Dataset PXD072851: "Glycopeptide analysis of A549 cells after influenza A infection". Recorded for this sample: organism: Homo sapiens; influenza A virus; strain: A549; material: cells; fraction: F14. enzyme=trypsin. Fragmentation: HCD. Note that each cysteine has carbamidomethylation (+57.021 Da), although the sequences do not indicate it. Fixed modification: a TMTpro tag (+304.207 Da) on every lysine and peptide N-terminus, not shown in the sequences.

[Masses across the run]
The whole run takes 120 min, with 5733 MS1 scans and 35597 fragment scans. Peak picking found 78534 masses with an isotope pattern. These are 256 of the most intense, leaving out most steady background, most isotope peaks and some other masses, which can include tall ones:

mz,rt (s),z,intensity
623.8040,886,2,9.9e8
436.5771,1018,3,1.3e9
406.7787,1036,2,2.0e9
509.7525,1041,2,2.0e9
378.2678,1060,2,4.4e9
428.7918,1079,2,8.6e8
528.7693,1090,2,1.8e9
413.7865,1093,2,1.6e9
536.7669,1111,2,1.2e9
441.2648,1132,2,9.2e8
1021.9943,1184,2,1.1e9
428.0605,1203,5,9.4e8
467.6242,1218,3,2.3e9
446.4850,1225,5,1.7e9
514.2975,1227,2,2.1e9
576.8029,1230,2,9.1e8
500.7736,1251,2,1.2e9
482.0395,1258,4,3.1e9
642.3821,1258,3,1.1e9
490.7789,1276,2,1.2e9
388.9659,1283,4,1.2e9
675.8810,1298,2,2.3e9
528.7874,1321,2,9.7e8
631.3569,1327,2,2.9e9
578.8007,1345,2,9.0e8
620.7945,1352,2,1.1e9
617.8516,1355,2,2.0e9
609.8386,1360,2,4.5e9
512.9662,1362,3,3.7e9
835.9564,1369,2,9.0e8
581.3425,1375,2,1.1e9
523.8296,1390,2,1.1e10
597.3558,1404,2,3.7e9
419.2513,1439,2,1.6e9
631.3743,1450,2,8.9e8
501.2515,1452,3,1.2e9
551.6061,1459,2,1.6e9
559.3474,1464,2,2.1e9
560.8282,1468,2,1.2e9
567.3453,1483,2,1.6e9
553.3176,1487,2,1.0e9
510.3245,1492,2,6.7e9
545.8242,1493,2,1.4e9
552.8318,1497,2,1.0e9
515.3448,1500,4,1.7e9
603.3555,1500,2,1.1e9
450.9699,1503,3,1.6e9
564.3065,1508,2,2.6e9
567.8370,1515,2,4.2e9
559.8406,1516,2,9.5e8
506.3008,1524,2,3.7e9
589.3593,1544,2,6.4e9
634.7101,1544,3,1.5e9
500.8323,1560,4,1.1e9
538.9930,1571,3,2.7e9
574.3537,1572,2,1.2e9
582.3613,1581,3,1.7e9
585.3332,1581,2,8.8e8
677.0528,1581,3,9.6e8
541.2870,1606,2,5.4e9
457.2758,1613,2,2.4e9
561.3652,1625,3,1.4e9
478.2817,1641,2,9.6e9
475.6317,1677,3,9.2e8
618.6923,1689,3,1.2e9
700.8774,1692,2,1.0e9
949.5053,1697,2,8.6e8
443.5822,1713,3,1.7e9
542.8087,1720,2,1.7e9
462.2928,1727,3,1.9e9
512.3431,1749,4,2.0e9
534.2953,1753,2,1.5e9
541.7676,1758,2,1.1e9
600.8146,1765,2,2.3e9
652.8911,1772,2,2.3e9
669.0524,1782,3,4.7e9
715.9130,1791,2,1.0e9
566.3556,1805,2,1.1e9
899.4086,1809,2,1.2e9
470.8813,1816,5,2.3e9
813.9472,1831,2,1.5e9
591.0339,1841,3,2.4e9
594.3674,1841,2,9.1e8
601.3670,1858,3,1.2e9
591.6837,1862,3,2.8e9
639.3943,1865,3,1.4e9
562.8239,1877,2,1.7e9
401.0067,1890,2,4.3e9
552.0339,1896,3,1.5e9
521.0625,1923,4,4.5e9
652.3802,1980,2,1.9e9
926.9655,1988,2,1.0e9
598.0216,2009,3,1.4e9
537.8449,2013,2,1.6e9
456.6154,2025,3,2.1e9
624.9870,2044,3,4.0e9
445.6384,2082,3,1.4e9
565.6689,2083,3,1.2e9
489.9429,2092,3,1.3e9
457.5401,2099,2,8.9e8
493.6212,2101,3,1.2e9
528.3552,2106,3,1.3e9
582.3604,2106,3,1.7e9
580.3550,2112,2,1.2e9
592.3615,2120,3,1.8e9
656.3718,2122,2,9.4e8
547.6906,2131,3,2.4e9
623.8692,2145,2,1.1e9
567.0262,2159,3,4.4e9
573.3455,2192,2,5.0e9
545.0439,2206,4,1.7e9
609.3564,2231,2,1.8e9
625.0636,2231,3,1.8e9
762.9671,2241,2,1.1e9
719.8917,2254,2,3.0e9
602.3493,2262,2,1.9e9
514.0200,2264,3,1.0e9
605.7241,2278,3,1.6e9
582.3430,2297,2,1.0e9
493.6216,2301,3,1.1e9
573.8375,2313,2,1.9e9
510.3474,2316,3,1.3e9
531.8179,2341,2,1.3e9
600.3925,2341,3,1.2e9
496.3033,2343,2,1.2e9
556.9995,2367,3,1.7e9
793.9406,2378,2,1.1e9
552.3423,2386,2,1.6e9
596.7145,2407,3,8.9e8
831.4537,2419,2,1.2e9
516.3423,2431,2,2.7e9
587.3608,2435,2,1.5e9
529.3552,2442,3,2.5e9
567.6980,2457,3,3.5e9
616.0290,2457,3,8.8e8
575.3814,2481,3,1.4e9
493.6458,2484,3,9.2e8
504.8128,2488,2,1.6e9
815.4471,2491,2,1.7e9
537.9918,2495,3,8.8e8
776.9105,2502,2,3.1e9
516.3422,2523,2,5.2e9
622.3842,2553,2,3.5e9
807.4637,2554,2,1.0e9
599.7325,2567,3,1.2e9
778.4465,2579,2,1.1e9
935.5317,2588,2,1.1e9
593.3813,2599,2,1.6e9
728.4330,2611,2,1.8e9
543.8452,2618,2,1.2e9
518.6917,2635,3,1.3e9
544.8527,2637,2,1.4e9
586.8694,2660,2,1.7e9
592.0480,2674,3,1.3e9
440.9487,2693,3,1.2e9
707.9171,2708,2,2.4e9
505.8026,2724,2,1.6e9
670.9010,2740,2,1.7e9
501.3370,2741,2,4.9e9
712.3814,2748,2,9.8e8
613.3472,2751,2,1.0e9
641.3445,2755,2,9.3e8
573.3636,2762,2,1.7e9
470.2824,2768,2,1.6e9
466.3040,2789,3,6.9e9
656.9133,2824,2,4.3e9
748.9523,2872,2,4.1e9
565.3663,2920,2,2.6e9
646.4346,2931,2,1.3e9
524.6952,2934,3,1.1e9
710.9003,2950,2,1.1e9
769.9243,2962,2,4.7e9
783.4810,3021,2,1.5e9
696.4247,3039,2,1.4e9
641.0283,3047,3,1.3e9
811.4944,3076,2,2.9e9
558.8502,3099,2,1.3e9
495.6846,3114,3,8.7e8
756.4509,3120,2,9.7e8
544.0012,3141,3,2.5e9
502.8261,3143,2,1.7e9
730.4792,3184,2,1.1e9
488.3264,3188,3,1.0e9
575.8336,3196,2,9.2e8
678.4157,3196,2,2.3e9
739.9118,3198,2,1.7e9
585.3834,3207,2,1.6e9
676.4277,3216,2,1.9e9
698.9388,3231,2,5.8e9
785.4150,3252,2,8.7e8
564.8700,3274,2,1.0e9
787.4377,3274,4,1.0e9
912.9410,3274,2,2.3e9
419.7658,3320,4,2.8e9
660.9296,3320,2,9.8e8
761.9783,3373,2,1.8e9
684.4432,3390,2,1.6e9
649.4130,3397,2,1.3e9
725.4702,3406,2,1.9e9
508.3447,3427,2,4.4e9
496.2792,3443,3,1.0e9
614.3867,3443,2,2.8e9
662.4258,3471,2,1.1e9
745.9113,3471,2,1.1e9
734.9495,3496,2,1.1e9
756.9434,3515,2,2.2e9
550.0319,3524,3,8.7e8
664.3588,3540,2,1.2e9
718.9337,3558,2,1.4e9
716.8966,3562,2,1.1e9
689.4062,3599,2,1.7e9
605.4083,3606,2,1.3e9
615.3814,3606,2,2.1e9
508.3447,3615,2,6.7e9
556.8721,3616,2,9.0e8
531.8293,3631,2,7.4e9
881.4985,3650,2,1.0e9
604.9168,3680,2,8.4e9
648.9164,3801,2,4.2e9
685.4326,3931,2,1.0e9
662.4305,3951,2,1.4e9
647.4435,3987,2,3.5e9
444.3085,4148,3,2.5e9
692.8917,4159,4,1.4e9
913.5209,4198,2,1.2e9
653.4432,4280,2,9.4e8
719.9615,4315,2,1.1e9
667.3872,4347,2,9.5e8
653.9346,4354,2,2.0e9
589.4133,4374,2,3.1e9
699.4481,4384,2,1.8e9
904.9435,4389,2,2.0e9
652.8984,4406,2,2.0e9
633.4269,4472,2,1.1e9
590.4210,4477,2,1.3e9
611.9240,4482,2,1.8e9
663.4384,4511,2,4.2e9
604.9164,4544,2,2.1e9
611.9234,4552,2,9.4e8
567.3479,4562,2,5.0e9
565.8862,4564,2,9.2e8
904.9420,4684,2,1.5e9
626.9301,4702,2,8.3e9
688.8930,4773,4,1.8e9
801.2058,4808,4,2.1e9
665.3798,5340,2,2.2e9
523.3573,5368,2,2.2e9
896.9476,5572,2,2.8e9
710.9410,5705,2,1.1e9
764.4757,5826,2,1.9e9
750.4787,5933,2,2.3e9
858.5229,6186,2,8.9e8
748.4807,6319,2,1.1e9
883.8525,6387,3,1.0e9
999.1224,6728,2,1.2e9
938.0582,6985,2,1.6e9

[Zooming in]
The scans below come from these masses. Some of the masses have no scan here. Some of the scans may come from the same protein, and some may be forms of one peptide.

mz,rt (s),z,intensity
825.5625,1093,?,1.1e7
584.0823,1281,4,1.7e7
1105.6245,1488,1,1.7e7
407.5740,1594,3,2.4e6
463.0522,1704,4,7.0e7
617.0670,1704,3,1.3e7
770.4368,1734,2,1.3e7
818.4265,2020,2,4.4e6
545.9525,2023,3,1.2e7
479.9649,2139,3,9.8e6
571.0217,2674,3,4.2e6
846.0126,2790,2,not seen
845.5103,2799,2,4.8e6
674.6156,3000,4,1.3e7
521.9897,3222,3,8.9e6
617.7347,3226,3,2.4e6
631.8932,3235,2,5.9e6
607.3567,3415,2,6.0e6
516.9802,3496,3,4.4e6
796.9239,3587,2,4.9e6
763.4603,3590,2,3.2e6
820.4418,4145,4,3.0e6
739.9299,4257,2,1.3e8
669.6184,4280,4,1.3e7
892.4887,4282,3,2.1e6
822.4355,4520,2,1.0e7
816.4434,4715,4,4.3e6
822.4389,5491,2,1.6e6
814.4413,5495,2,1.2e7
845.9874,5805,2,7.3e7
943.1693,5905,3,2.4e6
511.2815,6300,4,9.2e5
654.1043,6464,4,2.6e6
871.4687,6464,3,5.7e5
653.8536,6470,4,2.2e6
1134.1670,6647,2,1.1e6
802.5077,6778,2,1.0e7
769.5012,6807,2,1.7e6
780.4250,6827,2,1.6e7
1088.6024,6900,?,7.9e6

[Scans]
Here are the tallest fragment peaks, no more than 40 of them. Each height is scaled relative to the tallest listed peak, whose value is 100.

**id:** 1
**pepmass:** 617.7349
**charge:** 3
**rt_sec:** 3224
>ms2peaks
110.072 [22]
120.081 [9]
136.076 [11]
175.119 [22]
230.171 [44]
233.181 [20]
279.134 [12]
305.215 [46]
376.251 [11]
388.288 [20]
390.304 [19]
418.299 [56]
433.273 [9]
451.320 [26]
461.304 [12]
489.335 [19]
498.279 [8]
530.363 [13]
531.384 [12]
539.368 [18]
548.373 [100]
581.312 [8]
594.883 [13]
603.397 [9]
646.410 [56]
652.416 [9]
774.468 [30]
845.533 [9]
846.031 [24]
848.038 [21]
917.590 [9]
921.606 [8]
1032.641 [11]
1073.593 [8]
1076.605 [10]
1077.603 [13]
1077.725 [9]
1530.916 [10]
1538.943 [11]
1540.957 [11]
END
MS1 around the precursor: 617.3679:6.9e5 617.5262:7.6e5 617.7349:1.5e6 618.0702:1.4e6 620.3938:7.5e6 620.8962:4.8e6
Peak labels: 451.32 y1; 548.37 y2; 1077.73 y4; 539.37 y4^2; 603.40 y5^2; 418.30 b1; 531.38 b2; 646.41 b3; 774.47 b4; 652.42 b6^2; 530.36 y2-H2O; 594.88 y5-NH3^2; 390.30 a1; 305.22 cleaved tag
Matches:
  LLDQPKPK (99%)

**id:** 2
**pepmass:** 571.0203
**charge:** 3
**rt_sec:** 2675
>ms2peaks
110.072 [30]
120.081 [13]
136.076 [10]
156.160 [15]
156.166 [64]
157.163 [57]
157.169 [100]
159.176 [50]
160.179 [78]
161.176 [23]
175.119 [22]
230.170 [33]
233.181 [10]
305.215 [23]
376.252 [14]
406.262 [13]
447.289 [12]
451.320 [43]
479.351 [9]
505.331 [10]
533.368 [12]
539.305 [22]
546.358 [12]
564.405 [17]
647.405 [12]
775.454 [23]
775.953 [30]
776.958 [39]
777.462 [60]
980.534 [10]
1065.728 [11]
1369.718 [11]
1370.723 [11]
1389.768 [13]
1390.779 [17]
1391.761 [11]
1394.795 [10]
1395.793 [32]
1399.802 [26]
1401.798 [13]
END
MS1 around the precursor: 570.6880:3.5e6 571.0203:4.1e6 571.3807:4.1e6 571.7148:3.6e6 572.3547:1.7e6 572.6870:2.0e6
Peak labels: 451.32 y1; 564.41 y2; 406.26 b1; 505.33 b2; 305.22 cleaved tag
Matches:
  TVNREELLK picked at isotope +1 (65%)
  something unlisted (35%)

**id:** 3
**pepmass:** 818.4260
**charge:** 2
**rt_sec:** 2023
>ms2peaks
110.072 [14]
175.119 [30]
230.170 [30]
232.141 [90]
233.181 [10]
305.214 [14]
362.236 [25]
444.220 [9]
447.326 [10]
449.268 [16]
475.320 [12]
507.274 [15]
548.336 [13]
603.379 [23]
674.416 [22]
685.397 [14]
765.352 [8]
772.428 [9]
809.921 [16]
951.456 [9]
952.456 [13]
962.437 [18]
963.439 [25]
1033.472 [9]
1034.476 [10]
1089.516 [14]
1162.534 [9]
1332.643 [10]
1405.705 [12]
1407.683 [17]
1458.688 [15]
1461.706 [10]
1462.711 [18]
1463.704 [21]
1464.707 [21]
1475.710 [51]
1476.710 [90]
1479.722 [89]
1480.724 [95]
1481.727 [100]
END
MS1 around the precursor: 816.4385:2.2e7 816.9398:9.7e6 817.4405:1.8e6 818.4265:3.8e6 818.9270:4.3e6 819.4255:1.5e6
Peak labels: 175.12 y1; 232.14 y2; 444.22 y4; 765.35 y7; 951.46 y9; 362.24 b1; 449.27 b2; 548.34 b3; 685.40 b4; 772.43 b5; 110.07 immonium H; 305.21 cleaved tag
Matches:
  GSVHSVSFSPDGR (99%)

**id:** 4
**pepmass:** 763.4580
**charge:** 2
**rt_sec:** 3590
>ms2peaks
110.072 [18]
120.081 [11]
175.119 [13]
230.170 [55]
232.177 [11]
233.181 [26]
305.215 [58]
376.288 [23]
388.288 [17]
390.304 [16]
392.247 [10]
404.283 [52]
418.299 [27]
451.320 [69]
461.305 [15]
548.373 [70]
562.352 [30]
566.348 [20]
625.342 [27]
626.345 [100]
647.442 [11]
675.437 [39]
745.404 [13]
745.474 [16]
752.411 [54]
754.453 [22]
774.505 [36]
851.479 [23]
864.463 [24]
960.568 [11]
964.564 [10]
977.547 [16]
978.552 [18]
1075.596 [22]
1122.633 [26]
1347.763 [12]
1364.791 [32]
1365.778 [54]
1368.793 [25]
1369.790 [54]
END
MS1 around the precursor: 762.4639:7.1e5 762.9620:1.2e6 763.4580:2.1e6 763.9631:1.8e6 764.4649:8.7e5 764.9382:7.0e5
Peak labels: 451.32 y1; 566.35 y2; 752.41 y4; 851.48 y5; 964.56 y6; 1122.63 y8; 404.28 b1; 461.31 b2; 562.35 b3; 675.44 b4; 774.51 b5; 960.57 b7; 1075.60 b8; 376.29 a1; 647.44 a4; 754.45 precursor-H2O^2; 305.22 cleaved tag
Matches:
  VGTLVGEDK (99%)

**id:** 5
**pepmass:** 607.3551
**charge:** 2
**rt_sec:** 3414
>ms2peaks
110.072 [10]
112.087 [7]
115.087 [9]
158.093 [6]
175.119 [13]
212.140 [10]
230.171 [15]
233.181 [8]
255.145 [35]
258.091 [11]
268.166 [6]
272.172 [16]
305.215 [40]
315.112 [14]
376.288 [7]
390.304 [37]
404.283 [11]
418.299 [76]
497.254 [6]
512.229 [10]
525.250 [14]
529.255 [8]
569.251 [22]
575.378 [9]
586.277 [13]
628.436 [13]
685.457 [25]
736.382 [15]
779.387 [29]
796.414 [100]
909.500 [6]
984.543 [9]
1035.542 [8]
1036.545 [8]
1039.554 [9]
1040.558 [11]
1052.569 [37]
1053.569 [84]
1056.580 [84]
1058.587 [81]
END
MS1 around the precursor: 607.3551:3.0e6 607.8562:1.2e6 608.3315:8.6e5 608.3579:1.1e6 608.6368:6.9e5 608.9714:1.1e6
Peak labels: 175.12 y1; 272.17 y2; 529.26 y4; 586.28 y5; 796.41 y7; 418.30 b1; 628.44 b3; 685.46 b4; 158.09 y1-NH3; 255.15 y2-NH3; 512.23 y4-NH3; 569.25 y5-NH3; 779.39 y7-NH3; 390.30 a1; 258.09 int PC; 268.17 int PLG; 315.11 int GPC; 525.25 int PLGPC; 112.09 immonium R-NH3; 305.22 cleaved tag
Matches:
  LPLGPCPR (99%)

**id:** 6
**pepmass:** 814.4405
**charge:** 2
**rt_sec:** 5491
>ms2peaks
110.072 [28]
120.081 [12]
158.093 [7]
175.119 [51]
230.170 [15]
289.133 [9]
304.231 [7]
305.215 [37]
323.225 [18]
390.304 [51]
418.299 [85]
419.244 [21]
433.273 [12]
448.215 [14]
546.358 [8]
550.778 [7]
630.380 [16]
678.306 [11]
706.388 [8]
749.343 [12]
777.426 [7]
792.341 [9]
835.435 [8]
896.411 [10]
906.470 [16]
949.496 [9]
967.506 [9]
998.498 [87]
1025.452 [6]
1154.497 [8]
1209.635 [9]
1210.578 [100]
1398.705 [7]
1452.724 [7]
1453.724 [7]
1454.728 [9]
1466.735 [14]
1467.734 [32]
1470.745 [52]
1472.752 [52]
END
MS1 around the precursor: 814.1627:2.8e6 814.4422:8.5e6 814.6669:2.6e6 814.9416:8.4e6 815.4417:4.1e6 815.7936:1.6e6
Peak labels: 175.12 y1; 419.24 y3; 835.44 y7; 998.50 y8; 1210.58 y10; 418.30 b1; 630.38 b3; 967.51 b6; 1209.64 b8; 158.09 y1-NH3; 289.13 y2-NH3; 949.50 b6-H2O; 390.30 a1; 305.22 cleaved tag
Matches:
  LPDYSSIEIMR (99%)

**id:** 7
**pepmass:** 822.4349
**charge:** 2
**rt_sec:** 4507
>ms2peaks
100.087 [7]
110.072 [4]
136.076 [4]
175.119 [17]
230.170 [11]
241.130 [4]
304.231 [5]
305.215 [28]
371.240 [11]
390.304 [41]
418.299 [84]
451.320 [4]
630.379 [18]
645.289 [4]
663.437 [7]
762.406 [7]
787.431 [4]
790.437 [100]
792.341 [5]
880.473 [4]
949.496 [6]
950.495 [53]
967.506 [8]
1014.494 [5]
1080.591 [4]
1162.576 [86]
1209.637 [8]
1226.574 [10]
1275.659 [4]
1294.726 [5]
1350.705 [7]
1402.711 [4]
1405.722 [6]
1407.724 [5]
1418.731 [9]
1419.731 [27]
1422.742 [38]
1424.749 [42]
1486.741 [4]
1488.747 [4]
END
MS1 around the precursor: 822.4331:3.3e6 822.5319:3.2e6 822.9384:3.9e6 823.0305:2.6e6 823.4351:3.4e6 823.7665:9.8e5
Relative to scan 6, the neutral mass is about 15.99 Da heavier. The peaks in common include scan 6's b1, b3, b6, b8 and y1. Moved by the same mass: that scan's y8 to 1014.49, y10 to 1226.57.
Peak labels: 175.12 y1; 1014.49 y8; 1226.57 y10; 418.30 b1; 630.38 b3; 880.47 b5; 967.51 b6; 1080.59 b7; 1209.64 b8; 371.24 y3-CH4SO; 787.43 y7-CH4SO; 950.50 y8-CH4SO; 1162.58 y10-CH4SO; 949.50 b6-H2O; 390.30 a1; 790.44 precursor-CH4SO^2; 136.08 immonium Y; 305.22 cleaved tag
Matches:
  LPDYSSIEIM(ox)R (99%)

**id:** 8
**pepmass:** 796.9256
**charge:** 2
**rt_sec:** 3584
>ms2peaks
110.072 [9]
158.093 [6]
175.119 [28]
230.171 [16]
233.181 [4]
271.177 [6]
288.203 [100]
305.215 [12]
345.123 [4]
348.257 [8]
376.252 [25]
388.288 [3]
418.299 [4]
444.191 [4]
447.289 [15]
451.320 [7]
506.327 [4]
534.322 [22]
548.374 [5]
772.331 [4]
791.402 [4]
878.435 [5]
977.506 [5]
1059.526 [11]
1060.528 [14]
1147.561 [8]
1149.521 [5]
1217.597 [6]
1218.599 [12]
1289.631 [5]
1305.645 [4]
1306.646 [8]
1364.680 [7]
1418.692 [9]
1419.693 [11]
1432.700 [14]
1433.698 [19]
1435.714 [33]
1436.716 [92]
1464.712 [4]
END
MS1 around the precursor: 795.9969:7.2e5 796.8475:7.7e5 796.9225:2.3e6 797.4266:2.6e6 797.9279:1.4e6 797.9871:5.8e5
Peak labels: 175.12 y1; 288.20 y2; 1059.53 y9; 1217.60 y11; 376.25 b1; 447.29 b2; 534.32 b3; 791.40 b5; 878.44 b6; 977.51 b7; 1305.65 b10; 158.09 y1-NH3; 271.18 y2-NH3; 348.26 a1; 506.33 a3; 345.12 int SPC; 444.19 int PCSV; 305.22 cleaved tag; 1060.53 y9 M+1
Matches:
  AASPCSVVNDLR (99%)

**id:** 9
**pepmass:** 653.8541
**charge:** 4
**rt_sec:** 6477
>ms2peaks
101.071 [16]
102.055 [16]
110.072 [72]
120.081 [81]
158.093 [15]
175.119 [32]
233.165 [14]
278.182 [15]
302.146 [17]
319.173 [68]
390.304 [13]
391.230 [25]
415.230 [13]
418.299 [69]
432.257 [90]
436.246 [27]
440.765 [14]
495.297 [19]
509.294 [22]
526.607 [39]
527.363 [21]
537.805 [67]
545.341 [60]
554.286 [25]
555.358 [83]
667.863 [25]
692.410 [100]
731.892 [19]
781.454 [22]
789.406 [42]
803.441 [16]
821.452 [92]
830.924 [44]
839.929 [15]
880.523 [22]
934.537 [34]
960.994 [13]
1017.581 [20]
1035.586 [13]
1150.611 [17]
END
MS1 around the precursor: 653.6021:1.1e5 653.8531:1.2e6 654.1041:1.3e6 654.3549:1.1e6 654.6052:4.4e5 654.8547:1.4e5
Peak labels: 175.12 y1; 319.17 y3; 432.26 y4; 545.34 y5; 692.41 y6; 821.45 y7; 934.54 y8; 1035.59 y9; 1150.61 y10; 418.30 b1; 555.36 b2; 278.18 b2^2; 781.45 b4; 391.23 b4^2; 880.52 b5; 440.77 b5^2; 1017.58 b6; 509.29 b6^2; 537.81 b7^2; 667.86 b9^2; 731.89 b10^2; 789.41 b11^2; 526.61 b11^3; 839.93 b12^2; 960.99 b14^2; 158.09 y1-NH3; 302.15 y3-NH3; 415.23 y4-NH3; 803.44 y7-H2O; 830.92 b12-H2O^2; 390.30 a1; 527.36 a2; 101.07 immonium Q; 102.06 immonium E; 110.07 immonium H; 120.08 immonium F
Matches:
  LHPEVHGPYQDTLEFLLGSR (99%)

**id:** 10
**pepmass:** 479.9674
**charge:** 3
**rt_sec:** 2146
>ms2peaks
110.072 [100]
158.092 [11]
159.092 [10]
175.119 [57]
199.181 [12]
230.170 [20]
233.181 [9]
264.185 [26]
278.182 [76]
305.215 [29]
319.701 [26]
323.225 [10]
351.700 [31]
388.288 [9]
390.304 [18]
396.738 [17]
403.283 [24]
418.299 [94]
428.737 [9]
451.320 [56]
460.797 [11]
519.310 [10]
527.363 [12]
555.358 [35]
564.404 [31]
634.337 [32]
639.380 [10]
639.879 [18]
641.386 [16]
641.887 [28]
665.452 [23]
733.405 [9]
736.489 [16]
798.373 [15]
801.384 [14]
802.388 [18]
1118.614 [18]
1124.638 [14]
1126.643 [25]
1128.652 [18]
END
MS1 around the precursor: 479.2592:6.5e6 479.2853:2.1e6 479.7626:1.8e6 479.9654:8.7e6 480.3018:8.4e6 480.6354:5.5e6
Peak labels: 451.32 y1; 564.40 y2; 665.45 y3; 736.49 y4; 418.30 b1; 555.36 b2; 278.18 b2^2; 351.70 b3^2; 428.74 b5-H2O^2; 390.30 a1; 527.36 a2; 110.07 immonium H; 305.22 cleaved tag
Matches:
  LHM(ox)ATLK (70%)
  something unlisted (30%)

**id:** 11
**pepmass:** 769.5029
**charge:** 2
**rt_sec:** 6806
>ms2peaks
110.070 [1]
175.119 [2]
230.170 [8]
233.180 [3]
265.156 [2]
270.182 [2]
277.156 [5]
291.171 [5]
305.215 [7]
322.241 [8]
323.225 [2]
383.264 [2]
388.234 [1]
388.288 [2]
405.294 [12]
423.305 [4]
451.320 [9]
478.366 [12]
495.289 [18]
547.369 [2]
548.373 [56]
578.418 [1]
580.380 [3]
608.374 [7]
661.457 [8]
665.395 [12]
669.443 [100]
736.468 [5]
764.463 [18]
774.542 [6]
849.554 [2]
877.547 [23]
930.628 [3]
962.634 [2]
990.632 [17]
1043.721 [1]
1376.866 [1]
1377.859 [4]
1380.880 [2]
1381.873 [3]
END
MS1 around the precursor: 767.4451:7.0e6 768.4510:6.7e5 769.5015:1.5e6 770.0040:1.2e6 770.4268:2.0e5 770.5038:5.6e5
Peak labels: 451.32 y1; 548.37 y2; 661.46 y3; 774.54 y4; 930.63 y6; 1043.72 y7; 495.29 b1; 608.37 b2; 665.40 b3; 764.46 b4; 877.55 b5; 990.63 b6; 580.38 a2; 736.47 a4; 849.55 a5; 962.63 a6; 270.18 int LGV; 383.26 int LGVL; 305.22 cleaved tag
Matches:
  W(kyn)LGVLLPK (90%)

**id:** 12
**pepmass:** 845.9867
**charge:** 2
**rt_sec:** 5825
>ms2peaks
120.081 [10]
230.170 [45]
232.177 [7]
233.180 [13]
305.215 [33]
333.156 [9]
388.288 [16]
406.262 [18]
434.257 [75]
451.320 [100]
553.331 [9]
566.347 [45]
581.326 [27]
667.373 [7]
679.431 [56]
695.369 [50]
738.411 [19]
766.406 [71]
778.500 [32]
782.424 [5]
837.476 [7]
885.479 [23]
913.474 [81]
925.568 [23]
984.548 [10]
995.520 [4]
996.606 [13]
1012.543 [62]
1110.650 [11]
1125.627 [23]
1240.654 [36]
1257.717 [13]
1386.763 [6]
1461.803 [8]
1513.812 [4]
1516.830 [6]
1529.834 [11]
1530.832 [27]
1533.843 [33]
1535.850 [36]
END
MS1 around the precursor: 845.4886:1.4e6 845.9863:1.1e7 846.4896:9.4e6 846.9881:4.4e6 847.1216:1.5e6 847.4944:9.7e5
Peak labels: 451.32 y1; 566.35 y2; 679.43 y3; 778.50 y4; 925.57 y5; 996.61 y6; 1110.65 y7; 1257.72 y8; 434.26 b1; 581.33 b2; 695.37 b3; 766.41 b4; 913.47 b5; 1012.54 b6; 1125.63 b7; 1240.65 b8; 995.52 b6-NH3; 406.26 a1; 553.33 a2; 667.37 a3; 738.41 a4; 885.48 a5; 984.55 a6; 837.48 precursor-NH3^2; 333.16 int FNA; 120.08 immonium F; 305.22 cleaved tag
Matches:
  EFNAFVLDK (99%)

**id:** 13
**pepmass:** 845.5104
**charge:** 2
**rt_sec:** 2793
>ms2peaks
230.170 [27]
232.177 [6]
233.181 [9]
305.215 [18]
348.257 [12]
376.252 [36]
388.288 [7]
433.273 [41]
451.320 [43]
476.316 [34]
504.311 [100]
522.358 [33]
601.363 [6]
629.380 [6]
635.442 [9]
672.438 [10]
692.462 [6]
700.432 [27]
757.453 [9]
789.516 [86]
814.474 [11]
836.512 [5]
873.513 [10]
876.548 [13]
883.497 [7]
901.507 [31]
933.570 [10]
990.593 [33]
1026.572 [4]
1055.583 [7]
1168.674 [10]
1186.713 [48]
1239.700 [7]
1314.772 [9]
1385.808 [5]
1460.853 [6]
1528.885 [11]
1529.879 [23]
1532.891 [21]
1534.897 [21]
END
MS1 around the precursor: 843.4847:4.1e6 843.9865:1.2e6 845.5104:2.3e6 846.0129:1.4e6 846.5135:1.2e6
Peak labels: 451.32 y1; 522.36 y2; 635.44 y3; 692.46 y4; 789.52 y5; 876.55 y6; 933.57 y7; 990.59 y8; 1186.71 y10; 629.38 y11^2; 1314.77 y12; 376.25 b1; 433.27 b2; 504.31 b3; 601.36 b4; 700.43 b5; 757.45 b6; 814.47 b7; 901.51 b8; 1055.58 b10; 1168.67 b11; 1239.70 b12; 883.50 b8-H2O; 348.26 a1; 476.32 a3; 672.44 a5; 873.51 a8; 836.51 precursor-H2O^2; 305.22 cleaved tag
Matches:
  AGAPVGGSPGLAK (99%)

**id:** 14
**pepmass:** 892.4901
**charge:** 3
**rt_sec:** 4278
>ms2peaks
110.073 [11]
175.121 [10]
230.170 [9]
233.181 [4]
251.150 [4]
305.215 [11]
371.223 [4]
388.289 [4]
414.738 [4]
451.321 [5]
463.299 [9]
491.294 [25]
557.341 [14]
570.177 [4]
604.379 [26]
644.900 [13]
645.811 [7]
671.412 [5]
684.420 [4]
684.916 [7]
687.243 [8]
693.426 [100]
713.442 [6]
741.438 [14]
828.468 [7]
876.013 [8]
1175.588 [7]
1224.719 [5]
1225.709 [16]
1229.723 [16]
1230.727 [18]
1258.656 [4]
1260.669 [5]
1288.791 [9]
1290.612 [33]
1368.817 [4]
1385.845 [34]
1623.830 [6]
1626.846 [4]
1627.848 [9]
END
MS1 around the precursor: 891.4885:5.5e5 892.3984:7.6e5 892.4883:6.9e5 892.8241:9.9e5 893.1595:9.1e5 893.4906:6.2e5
Peak labels: 175.12 y1; 557.34 y5; 1288.79 y9; 644.90 y9^2; 1385.85 y10; 693.43 y10^2; 491.29 b1; 604.38 b2; 741.44 b3; 371.22 b3^2; 828.47 b4; 414.74 b4^2; 1175.59 b7; 1290.61 b8; 645.81 b8^2; 1368.82 y10-NH3; 684.42 y10-H2O^2; 684.92 y10-NH3^2; 463.30 a1; 713.44 a3; 251.15 int LH; 110.07 immonium H; 305.22 cleaved tag
Matches:
  WLHSMTDDPPTTKPLTAR (99%)

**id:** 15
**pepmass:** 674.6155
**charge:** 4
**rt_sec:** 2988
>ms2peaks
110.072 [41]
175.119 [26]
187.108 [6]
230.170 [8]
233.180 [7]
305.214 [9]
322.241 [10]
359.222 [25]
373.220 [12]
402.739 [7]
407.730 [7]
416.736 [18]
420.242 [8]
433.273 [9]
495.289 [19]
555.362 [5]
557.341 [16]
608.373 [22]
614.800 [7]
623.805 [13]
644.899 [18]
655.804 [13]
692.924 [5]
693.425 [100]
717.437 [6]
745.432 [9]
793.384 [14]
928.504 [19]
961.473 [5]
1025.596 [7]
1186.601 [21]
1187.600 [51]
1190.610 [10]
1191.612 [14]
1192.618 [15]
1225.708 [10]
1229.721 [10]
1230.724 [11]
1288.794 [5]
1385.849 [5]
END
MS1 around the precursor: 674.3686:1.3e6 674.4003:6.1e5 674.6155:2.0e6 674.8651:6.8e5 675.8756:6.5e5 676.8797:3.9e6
Peak labels: 175.12 y1; 557.34 y5; 1288.79 y9; 644.90 y9^2; 1385.85 y10; 693.43 y10^2; 495.29 b1; 608.37 b2; 745.43 b3; 373.22 b3^2; 416.74 b4^2; 655.80 b8^2; 407.73 b4-H2O^2; 717.44 a3; 110.07 immonium H; 305.21 cleaved tag
Matches:
  W(kyn)LHSM(ox)TDDPPTTKPLTAR (40%)
  something unlisted (60%)

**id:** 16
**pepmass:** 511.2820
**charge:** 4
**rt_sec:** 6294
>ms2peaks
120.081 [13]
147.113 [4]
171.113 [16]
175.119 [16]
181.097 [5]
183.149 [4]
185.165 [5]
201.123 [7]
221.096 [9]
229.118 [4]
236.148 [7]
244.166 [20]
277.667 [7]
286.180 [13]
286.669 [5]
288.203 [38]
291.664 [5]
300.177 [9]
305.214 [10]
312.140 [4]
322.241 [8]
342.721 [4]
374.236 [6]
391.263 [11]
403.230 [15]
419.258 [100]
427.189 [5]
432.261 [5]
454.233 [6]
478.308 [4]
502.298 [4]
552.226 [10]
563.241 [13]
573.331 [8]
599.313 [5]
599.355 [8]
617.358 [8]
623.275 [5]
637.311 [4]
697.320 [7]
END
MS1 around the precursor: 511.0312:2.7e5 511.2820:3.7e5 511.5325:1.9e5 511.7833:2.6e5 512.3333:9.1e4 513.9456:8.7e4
Peak labels: none
Matches: unidentified

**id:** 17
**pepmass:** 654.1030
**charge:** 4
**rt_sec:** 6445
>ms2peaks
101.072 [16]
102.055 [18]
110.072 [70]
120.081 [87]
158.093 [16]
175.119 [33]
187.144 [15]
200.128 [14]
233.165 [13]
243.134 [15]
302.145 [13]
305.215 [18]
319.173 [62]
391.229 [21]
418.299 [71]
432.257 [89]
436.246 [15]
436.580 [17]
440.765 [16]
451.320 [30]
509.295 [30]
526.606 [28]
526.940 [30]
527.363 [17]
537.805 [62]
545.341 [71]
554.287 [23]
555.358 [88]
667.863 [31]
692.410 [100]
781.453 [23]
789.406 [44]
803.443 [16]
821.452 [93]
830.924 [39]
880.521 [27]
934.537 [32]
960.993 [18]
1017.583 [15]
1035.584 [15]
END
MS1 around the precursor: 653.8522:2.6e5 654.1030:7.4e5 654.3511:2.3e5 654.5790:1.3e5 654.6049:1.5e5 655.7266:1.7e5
Peak labels: 175.12 y1; 319.17 y3; 432.26 y4; 545.34 y5; 692.41 y6; 821.45 y7; 934.54 y8; 1035.58 y9; 418.30 b1; 555.36 b2; 781.45 b4; 391.23 b4^2; 880.52 b5; 440.77 b5^2; 1017.58 b6; 509.30 b6^2; 537.81 b7^2; 667.86 b9^2; 789.41 b11^2; 526.61 b11^3; 960.99 b14^2; 158.09 y1-NH3; 302.15 y3-NH3; 803.44 y7-H2O; 830.92 b12-H2O^2; 527.36 a2; 243.13 int LE; 101.07 immonium Q; 102.06 immonium E; 110.07 immonium H; 120.08 immonium F; 305.22 cleaved tag; 526.94 b11^3 M+1
Matches:
  LHPEVHGPYQDTLEFLLGSR picked at isotope +1 (99%)

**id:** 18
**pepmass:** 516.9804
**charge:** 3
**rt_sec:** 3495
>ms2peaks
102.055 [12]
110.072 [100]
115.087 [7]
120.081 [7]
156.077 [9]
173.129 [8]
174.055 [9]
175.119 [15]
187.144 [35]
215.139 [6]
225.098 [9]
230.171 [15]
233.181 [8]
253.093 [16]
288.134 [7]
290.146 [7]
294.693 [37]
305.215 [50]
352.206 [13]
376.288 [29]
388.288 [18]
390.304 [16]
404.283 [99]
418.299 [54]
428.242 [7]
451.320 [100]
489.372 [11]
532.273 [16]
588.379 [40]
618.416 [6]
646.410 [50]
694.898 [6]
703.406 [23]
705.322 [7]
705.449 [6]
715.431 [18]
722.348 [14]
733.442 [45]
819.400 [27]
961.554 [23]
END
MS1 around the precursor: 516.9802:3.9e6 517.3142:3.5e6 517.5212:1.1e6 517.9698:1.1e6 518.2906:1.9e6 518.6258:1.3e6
Peak labels: 451.32 y1; 588.38 y2; 294.69 y2^2; 703.41 y3; 352.21 y3^2; 404.28 b1; 646.41 b3; 733.44 b4; 961.55 b6; 715.43 b4-H2O; 376.29 a1; 489.37 a2; 618.42 a3; 705.45 a4; 225.10 int DH-CO; 253.09 int DH; 102.06 immonium E; 110.07 immonium H; 305.22 cleaved tag
Matches:
  VLESIDHK (99%)

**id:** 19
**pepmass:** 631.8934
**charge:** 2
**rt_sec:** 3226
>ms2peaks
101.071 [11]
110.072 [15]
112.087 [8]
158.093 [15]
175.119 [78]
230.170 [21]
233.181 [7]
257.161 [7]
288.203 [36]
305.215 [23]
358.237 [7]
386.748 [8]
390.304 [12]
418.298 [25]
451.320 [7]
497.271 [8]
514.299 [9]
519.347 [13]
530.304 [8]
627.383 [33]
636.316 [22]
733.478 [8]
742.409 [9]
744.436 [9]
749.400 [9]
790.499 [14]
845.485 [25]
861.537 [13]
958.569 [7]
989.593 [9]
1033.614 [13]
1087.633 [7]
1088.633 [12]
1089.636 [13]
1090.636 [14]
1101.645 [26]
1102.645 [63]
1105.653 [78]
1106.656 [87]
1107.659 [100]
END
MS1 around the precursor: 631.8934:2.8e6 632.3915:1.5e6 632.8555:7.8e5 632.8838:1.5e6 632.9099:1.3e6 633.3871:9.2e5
Peak labels: 175.12 y1; 530.30 y5; 744.44 y7; 845.49 y8; 418.30 b1; 519.35 b2; 733.48 b4; 790.50 b5; 861.54 b6; 989.59 b7; 158.09 y1-NH3; 257.16 y2-NH3; 390.30 a1; 101.07 immonium Q; 112.09 immonium R-NH3; 305.22 cleaved tag
Matches:
  LTLTGAQVR (99%)

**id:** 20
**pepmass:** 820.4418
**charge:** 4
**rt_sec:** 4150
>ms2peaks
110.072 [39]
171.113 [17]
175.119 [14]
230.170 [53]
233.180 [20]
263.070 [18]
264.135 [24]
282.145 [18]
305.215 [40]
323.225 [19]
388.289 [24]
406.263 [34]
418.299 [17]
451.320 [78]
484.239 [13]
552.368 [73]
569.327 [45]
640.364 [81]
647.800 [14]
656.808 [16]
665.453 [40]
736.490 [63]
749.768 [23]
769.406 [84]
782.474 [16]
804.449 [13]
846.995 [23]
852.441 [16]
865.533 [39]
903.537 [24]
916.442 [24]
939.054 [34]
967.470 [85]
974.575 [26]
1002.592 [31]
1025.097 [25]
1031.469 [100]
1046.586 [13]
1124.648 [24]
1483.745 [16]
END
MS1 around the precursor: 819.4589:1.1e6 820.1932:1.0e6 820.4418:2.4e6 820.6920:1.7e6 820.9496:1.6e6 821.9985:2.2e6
Peak labels: 451.32 y1; 552.37 y2; 665.45 y3; 736.49 y4; 865.53 y5; 1002.59 y6; 782.47 y8^2; 847.00 y9^2; 903.54 y10^2; 939.05 y11^2; 974.58 y12^2; 1025.10 y13^2; 749.77 y15^3; 406.26 b1; 569.33 b2; 640.36 b3; 769.41 b4; 916.44 b5; 1031.47 b6; 852.44 b5-CH4SO; 967.47 b6-CH4SO; 263.07 int M(ox)D; 110.07 immonium H; 305.22 cleaved tag
Matches:
  TYAEM(ox)DPTTAALEKEHEAITK picked at isotope +1 (99%)

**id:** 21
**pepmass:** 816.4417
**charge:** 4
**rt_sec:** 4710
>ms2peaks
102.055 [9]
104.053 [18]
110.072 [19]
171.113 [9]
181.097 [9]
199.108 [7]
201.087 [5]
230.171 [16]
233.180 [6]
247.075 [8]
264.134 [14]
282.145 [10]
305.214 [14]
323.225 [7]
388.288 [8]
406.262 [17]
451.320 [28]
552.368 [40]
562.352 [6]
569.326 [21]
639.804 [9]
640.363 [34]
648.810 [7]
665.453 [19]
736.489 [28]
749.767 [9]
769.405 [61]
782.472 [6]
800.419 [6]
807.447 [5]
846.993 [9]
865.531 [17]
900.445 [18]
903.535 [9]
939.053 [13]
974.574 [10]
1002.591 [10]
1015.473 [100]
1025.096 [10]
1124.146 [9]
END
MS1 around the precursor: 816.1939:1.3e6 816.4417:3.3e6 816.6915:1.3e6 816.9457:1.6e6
Peak labels: 451.32 y1; 552.37 y2; 665.45 y3; 736.49 y4; 865.53 y5; 1002.59 y6; 782.47 y8^2; 846.99 y9^2; 903.54 y10^2; 939.05 y11^2; 974.57 y12^2; 1025.10 y13^2; 1124.15 y15^2; 749.77 y15^3; 406.26 b1; 569.33 b2; 640.36 b3; 769.41 b4; 900.45 b5; 1015.47 b6; 171.11 int PT-CO; 181.10 int PT-H2O; 199.11 int PT; 201.09 int AE; 247.08 int MD; 562.35 int EK; 102.06 immonium E; 104.05 immonium M; 110.07 immonium H; 305.21 cleaved tag
Matches:
  TYAEMDPTTAALEKEHEAITK picked at isotope +1 (99%)

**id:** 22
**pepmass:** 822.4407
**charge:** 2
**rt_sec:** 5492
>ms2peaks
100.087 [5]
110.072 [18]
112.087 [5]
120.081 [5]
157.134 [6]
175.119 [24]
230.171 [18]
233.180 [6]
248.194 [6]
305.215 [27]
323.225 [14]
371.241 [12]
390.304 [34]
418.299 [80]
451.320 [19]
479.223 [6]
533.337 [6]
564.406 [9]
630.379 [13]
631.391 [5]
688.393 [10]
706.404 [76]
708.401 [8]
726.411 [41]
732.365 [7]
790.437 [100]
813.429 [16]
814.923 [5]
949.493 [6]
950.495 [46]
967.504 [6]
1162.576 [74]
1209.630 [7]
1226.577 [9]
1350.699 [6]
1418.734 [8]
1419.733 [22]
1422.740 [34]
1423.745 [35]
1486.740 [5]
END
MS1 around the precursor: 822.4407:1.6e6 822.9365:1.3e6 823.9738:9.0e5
Same precursor as scan 7, but 16 min later. The peaks in common include that scan's b1, b3, b6, b8, y1 and y10.
Peak labels: 175.12 y1; 1226.58 y10; 418.30 b1; 630.38 b3; 967.50 b6; 1209.63 b8; 371.24 y3-CH4SO; 950.50 y8-CH4SO; 1162.58 y10-CH4SO; 949.49 b6-H2O; 390.30 a1; 790.44 precursor-CH4SO^2; 813.43 precursor-H2O^2; 112.09 immonium R-NH3; 305.22 cleaved tag
Matches:
  LPDYSSIEIM(ox)R (98%)

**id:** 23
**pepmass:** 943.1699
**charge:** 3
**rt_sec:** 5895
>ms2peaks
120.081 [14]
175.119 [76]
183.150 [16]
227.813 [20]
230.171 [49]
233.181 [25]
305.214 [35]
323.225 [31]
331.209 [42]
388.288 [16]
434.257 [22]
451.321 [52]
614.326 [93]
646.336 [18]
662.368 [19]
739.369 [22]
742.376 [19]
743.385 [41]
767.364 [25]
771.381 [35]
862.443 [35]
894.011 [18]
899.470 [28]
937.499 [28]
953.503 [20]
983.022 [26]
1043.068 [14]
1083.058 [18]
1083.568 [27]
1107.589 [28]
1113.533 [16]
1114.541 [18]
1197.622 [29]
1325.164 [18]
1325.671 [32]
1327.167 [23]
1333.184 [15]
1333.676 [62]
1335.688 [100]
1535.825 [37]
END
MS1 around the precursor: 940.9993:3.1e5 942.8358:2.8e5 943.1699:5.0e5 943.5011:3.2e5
Peak labels: 175.12 y1; 331.21 y3; 614.33 y6; 953.50 y9; 1113.53 y10; 1535.83 y14; 983.02 y17^2; 1083.06 y19^2; 434.26 b1; 662.37 b3; 862.44 b5; 646.34 b8^2; 937.50 b13^2; 305.21 cleaved tag; 1083.57 y19^2 M+1; 1114.54 y10 M+1
Matches:
  EVEAELCRPLLVCPLEGPEGVR picked at isotope +1 (90%)

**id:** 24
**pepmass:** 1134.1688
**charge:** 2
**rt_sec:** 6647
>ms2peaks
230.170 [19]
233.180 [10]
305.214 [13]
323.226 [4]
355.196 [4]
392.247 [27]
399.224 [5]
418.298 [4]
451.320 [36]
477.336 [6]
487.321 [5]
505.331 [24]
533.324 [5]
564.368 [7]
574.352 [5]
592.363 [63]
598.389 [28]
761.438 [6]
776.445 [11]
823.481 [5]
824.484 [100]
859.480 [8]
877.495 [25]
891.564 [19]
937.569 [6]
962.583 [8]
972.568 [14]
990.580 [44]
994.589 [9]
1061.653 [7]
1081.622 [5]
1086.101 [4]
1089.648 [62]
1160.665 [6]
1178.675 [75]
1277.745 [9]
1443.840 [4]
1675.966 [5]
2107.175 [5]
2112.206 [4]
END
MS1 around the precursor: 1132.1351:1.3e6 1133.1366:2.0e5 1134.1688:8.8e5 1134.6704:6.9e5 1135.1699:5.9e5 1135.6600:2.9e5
Peak labels: 451.32 y1; 598.39 y2; 824.48 y4; 937.57 y5; 994.59 y6; 1081.62 y7; 1178.68 y8; 1277.75 y9; 1675.97 y13; 392.25 b1; 505.33 b2; 592.36 b3; 776.45 b5; 877.50 b6; 990.58 b7; 1089.65 b8; 1443.84 b12; 1160.67 y8-H2O; 487.32 b2-H2O; 574.35 b3-H2O; 859.48 b6-H2O; 972.57 b7-H2O; 477.34 a2; 564.37 a3; 962.58 a7; 1061.65 a8; 355.20 int PSGL; 399.22 int PSTL; 305.21 cleaved tag
Matches:
  SLSPSTLVPSGLPEFK (90%)

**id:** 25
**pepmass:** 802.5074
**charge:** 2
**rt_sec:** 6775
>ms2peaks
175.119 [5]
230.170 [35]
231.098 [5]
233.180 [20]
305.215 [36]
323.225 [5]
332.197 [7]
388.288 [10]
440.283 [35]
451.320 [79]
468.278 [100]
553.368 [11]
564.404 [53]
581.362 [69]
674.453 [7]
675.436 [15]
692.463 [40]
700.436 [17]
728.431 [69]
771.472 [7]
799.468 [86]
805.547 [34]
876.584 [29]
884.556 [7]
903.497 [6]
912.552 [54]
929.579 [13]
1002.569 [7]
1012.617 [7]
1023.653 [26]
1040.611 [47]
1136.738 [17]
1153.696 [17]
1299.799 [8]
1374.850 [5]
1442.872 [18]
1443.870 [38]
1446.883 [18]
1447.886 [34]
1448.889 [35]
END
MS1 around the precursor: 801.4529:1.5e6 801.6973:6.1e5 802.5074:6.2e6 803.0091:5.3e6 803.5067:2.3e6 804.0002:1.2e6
Peak labels: 451.32 y1; 564.40 y2; 692.46 y3; 805.55 y4; 876.58 y5; 1023.65 y6; 1136.74 y7; 468.28 b1; 581.36 b2; 728.43 b3; 799.47 b4; 912.55 b5; 1040.61 b6; 1153.70 b7; 674.45 y3-H2O; 675.44 y3-NH3; 440.28 a1; 553.37 a2; 700.44 a3; 771.47 a4; 884.56 a5; 1012.62 a6; 332.20 int LFA; 305.22 cleaved tag
Matches:
  YLFALQLK (99%)

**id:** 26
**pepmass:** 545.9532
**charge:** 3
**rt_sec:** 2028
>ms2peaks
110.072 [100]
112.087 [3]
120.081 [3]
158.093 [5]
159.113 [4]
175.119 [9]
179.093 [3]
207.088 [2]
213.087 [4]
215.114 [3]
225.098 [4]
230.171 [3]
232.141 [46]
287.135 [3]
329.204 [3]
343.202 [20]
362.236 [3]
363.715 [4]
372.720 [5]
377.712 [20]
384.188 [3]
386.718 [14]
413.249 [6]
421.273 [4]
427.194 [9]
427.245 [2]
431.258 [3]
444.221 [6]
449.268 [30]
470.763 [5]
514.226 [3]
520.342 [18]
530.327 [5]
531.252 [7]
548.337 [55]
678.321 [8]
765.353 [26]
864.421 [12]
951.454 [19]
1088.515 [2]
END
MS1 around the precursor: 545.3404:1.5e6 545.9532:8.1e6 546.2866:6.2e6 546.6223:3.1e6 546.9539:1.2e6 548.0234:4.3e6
Same neutral mass as scan 3, in a different charge state and at about the same time. Recurring here: scan 3's b1, b2, b3, y1, y2, y4, y7 and y9.
Peak labels: 175.12 y1; 232.14 y2; 444.22 y4; 531.25 y5; 678.32 y6; 765.35 y7; 864.42 y8; 951.45 y9; 1088.52 y10; 362.24 b1; 449.27 b2; 548.34 b3; 343.20 b4^2; 386.72 b5^2; 158.09 y1-NH3; 215.11 y2-NH3; 427.19 y4-NH3; 514.23 y5-NH3; 431.26 b2-H2O; 530.33 b3-H2O; 377.71 b5-H2O^2; 427.25 b6-H2O^2; 470.76 b7-H2O^2; 421.27 a2; 520.34 a3; 207.09 int HS-H2O; 213.09 int PD; 225.10 int HS; 110.07 immonium H; 112.09 immonium R-NH3; 120.08 immonium F
Matches:
  GSVHSVSFSPDGR (99%)

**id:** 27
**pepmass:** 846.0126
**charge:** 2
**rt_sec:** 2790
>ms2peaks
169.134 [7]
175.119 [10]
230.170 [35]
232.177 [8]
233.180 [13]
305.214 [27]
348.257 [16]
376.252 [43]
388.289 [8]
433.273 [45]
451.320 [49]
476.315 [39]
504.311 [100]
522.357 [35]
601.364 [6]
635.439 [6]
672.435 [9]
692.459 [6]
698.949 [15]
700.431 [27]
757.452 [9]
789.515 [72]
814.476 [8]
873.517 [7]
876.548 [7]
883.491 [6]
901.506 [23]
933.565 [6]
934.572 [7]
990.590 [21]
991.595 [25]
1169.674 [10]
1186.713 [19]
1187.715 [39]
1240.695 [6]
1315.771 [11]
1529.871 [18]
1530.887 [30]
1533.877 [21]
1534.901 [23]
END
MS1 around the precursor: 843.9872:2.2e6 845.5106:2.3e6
Peak labels: 451.32 y1; 522.36 y2; 635.44 y3; 692.46 y4; 789.52 y5; 876.55 y6; 933.57 y7; 990.59 y8; 1186.71 y10; 376.25 b1; 433.27 b2; 504.31 b3; 601.36 b4; 700.43 b5; 757.45 b6; 814.48 b7; 901.51 b8; 883.49 b8-H2O; 348.26 a1; 476.32 a3; 672.44 a5; 873.52 a8; 305.21 cleaved tag; 934.57 y7 M+1; 991.60 y8 M+1; 1187.72 y10 M+1
Matches:
  AGAPVGGSPGLAK picked at isotope +1 (99%)

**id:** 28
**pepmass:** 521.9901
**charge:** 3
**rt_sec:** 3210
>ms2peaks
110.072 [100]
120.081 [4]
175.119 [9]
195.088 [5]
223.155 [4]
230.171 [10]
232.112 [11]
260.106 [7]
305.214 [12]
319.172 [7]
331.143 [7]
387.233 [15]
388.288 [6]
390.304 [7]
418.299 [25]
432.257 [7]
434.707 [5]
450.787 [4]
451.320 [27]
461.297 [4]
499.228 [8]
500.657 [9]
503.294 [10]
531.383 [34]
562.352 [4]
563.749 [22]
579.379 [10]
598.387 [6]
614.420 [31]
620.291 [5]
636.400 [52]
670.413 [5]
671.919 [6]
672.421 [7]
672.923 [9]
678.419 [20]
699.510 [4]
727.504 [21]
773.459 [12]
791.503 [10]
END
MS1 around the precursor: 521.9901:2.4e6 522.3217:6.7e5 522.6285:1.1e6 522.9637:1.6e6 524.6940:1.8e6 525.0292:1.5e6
Peak labels: 451.32 y1; 579.38 y2; 636.40 y3; 773.46 y4; 387.23 y4^2; 418.30 b1; 531.38 b2; 678.42 b3; 791.50 b4; 562.35 y2-NH3; 614.42 b3-CH4SO; 727.50 b4-CH4SO; 390.30 a1; 500.66 precursor-CH4SO^3; 195.09 int HG; 110.07 immonium H; 305.21 cleaved tag
Matches:
  LLM(ox)LHGQK (99%)

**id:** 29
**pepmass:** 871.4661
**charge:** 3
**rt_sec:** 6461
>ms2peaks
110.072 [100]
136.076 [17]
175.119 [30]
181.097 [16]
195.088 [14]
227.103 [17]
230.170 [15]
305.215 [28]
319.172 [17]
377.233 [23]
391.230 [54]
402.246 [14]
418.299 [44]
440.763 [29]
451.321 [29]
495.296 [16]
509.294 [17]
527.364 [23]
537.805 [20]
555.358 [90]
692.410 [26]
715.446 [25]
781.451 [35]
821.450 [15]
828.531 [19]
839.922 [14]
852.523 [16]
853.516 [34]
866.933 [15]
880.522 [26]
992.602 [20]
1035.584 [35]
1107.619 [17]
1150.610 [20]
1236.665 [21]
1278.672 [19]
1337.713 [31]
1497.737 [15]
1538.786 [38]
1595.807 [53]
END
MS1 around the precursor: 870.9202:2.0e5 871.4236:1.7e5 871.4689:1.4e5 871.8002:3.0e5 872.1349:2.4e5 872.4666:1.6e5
Same neutral mass as scan 9, in a different charge state and at about the same time. Shared peaks include scan 9's b7^2, b12^2, y1, y3, y6, y7, y9 and y10.
Peak labels: 175.12 y1; 319.17 y3; 692.41 y6; 821.45 y7; 1035.58 y9; 1150.61 y10; 1278.67 y11; 1538.79 y13; 1595.81 y14; 866.93 y15^2; 418.30 b1; 555.36 b2; 781.45 b4; 391.23 b4^2; 880.52 b5; 440.76 b5^2; 509.29 b6^2; 537.81 b7^2; 839.92 b12^2; 527.36 a2; 852.52 a5; 195.09 int HG; 227.10 int PE; 110.07 immonium H; 136.08 immonium Y; 305.22 cleaved tag
Matches:
  LHPEVHGPYQDTLEFLLGSR (99%)

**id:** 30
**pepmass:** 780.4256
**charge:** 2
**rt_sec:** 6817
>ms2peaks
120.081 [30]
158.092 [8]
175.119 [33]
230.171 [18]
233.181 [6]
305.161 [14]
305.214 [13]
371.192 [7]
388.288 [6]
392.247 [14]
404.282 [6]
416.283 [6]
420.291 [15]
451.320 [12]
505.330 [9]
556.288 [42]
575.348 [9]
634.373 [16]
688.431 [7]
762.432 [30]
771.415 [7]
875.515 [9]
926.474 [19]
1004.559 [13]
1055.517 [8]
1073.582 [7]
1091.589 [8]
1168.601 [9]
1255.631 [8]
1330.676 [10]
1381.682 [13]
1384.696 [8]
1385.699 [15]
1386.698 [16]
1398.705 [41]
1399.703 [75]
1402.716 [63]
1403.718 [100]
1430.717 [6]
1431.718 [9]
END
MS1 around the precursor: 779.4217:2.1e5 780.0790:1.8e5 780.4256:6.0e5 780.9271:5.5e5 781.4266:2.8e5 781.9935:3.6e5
Peak labels: 175.12 y1; 556.29 y4; 926.47 y7; 1055.52 y8; 1168.60 y9; 392.25 b1; 505.33 b2; 634.37 b3; 762.43 b4; 875.52 b5; 1004.56 b6; 1091.59 b7; 158.09 y1-NH3; 305.16 y2-NH3; 1073.58 b7-H2O; 771.42 precursor-H2O^2; 371.19 int LEQ; 120.08 immonium F; 305.21 cleaved tag
Matches:
  SLEQIESFFR (99%)

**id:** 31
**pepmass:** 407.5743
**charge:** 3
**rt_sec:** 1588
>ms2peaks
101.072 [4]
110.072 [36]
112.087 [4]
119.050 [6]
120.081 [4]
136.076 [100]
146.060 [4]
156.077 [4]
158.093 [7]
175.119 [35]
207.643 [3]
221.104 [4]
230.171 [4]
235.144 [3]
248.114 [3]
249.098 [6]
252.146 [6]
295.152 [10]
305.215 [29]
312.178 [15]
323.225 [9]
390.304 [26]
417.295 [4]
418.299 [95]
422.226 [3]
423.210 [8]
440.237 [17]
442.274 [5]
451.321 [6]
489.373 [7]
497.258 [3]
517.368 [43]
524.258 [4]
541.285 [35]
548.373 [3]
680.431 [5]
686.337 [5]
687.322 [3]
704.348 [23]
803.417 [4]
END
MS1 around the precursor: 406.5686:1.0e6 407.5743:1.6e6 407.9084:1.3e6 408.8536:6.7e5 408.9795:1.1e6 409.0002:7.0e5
Peak labels: 175.12 y1; 312.18 y2; 440.24 y3; 541.29 y4; 704.35 y5; 803.42 y6; 418.30 b1; 517.37 b2; 680.43 b3; 158.09 y1-NH3; 295.15 y2-NH3; 422.23 y3-H2O; 423.21 y3-NH3; 524.26 y4-NH3; 686.34 y5-H2O; 687.32 y5-NH3; 390.30 a1; 489.37 a2; 101.07 immonium Q; 110.07 immonium H; 112.09 immonium R-NH3; 136.08 immonium Y; 305.22 cleaved tag
Matches:
  LVYTQHR (99%)

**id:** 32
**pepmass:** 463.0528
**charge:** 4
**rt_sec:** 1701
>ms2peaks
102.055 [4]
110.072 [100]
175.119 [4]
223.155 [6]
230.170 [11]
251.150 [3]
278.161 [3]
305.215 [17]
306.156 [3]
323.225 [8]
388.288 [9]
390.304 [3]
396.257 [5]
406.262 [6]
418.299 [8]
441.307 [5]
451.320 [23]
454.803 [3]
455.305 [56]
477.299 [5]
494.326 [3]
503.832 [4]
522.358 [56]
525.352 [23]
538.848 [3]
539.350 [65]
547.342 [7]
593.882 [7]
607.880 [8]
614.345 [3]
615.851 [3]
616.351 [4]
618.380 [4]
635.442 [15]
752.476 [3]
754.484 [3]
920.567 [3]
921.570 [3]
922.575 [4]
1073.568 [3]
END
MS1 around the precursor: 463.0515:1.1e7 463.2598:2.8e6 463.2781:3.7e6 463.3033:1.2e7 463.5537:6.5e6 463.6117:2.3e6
Peak labels: 451.32 y1; 522.36 y2; 635.44 y3; 406.26 b1; 477.30 b2; 455.31 b3^2; 503.83 b4^2; 539.35 b5^2; 607.88 b6^2; 223.16 int HI-CO; 251.15 int HI; 306.16 int PAH; 110.07 immonium H; 305.22 cleaved tag
Matches:
  TAKPAHIAK (99%)

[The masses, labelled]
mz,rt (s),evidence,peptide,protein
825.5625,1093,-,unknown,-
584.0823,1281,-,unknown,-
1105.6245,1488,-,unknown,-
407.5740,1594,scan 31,LVYTQHR,WDR81
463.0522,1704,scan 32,TAKPAHIAK,TRIP12
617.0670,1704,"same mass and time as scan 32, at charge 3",TAKPAHIAK,TRIP12
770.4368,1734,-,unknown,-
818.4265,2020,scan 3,GSVHSVSFSPDGR,PWP2
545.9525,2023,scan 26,GSVHSVSFSPDGR,PWP2
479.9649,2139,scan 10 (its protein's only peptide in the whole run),LHM(ox)ATLK (uncertain),"STARD7, if the peptide is right (rests on one peptide)"
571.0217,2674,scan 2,TVNREELLK picked at isotope +1 (uncertain),"TRIP12, if the peptide is right"
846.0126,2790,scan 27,AGAPVGGSPGLAK picked at isotope +1,SRCAP
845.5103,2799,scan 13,AGAPVGGSPGLAK,SRCAP
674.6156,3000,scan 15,W(kyn)LHSM(ox)TDDPPTTKPLTAR (only a guess),"NDUFA12, if the peptide is right"
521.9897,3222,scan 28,LLM(ox)LHGQK,PWP2
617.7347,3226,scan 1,LLDQPKPK,FARP2
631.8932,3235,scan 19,LTLTGAQVR,SRCAP
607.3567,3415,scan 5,LPLGPCPR,WDR81
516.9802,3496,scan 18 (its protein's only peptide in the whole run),VLESIDHK,DHX34 (rests on one peptide)
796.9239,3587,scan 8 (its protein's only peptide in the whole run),AASPCSVVNDLR,THOP1 (rests on one peptide)
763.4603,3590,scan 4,VGTLVGEDK,NDUFA12
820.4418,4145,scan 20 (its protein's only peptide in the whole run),TYAEM(ox)DPTTAALEKEHEAITK picked at isotope +1,KAT8 (rests on one peptide)
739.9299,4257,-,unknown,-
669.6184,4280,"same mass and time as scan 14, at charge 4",WLHSMTDDPPTTKPLTAR,NDUFA12
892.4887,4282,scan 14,WLHSMTDDPPTTKPLTAR,NDUFA12
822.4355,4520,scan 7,LPDYSSIEIM(ox)R,TRIP12
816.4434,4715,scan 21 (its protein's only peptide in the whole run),TYAEMDPTTAALEKEHEAITK picked at isotope +1,KAT8 (rests on one peptide)
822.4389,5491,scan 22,LPDYSSIEIM(ox)R,TRIP12
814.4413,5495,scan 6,LPDYSSIEIMR,TRIP12
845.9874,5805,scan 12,EFNAFVLDK,PWP2
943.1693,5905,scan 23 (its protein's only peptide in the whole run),EVEAELCRPLLVCPLEGPEGVR picked at isotope +1,STK11IP (rests on one peptide)
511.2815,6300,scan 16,unknown,-
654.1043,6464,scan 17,LHPEVHGPYQDTLEFLLGSR picked at isotope +1,FARP2
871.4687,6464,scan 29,LHPEVHGPYQDTLEFLLGSR,FARP2
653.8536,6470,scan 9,LHPEVHGPYQDTLEFLLGSR,FARP2
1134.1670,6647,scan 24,SLSPSTLVPSGLPEFK,FARP2
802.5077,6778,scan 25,YLFALQLK,FARP2
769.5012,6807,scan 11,W(kyn)LGVLLPK,GLB1
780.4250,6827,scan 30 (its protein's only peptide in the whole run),SLEQIESFFR,SLC2A6 (rests on one peptide)
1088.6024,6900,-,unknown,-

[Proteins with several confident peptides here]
- Scans 1, 9, 17, 24, 25 and 29: 4 peptides of FERM, ARHGEF and pleckstrin domain-containing protein 2 (FARP2, O94887). These scans cover residues 138-145, 284-303, 322-329 and 408-423 of its 1054 residues.
- Scans 3, 12, 26 and 28: 3 peptides of Periodic tryptophan protein 2 homolog (PWP2, Q15269). These scans cover residues 97-109, 130-138 and 826-833 of its 919 residues.
- Scans 4 and 14: 2 peptides of NADH dehydrogenase [ubiquinone] 1 alpha subcomplex subunit 12 (NDUFA12, Q9UI09). These scans cover residues 35-43 and 89-106 of its 145 residues. Scan 15 may belong here too.
- Scans 5 and 31: 2 peptides of WD repeat-containing protein 81 (WDR81, Q562E7). These scans cover residues 71-78 and 1691-1697 of its 1941 residues.
- Scans 6, 7, 22 and 32: 2 peptides of E3 ubiquitin-protein ligase TRIP12 (TRIP12, Q14669). These scans cover residues 1684-1692 and 1965-1975 of its 1992 residues. Scan 2 may belong here too.
- Scans 13, 19 and 27: 2 peptides of Helicase SRCAP (SRCAP, Q6ZRS2). These scans cover residues 1216-1224 and 3141-3153 of its 3230 residues.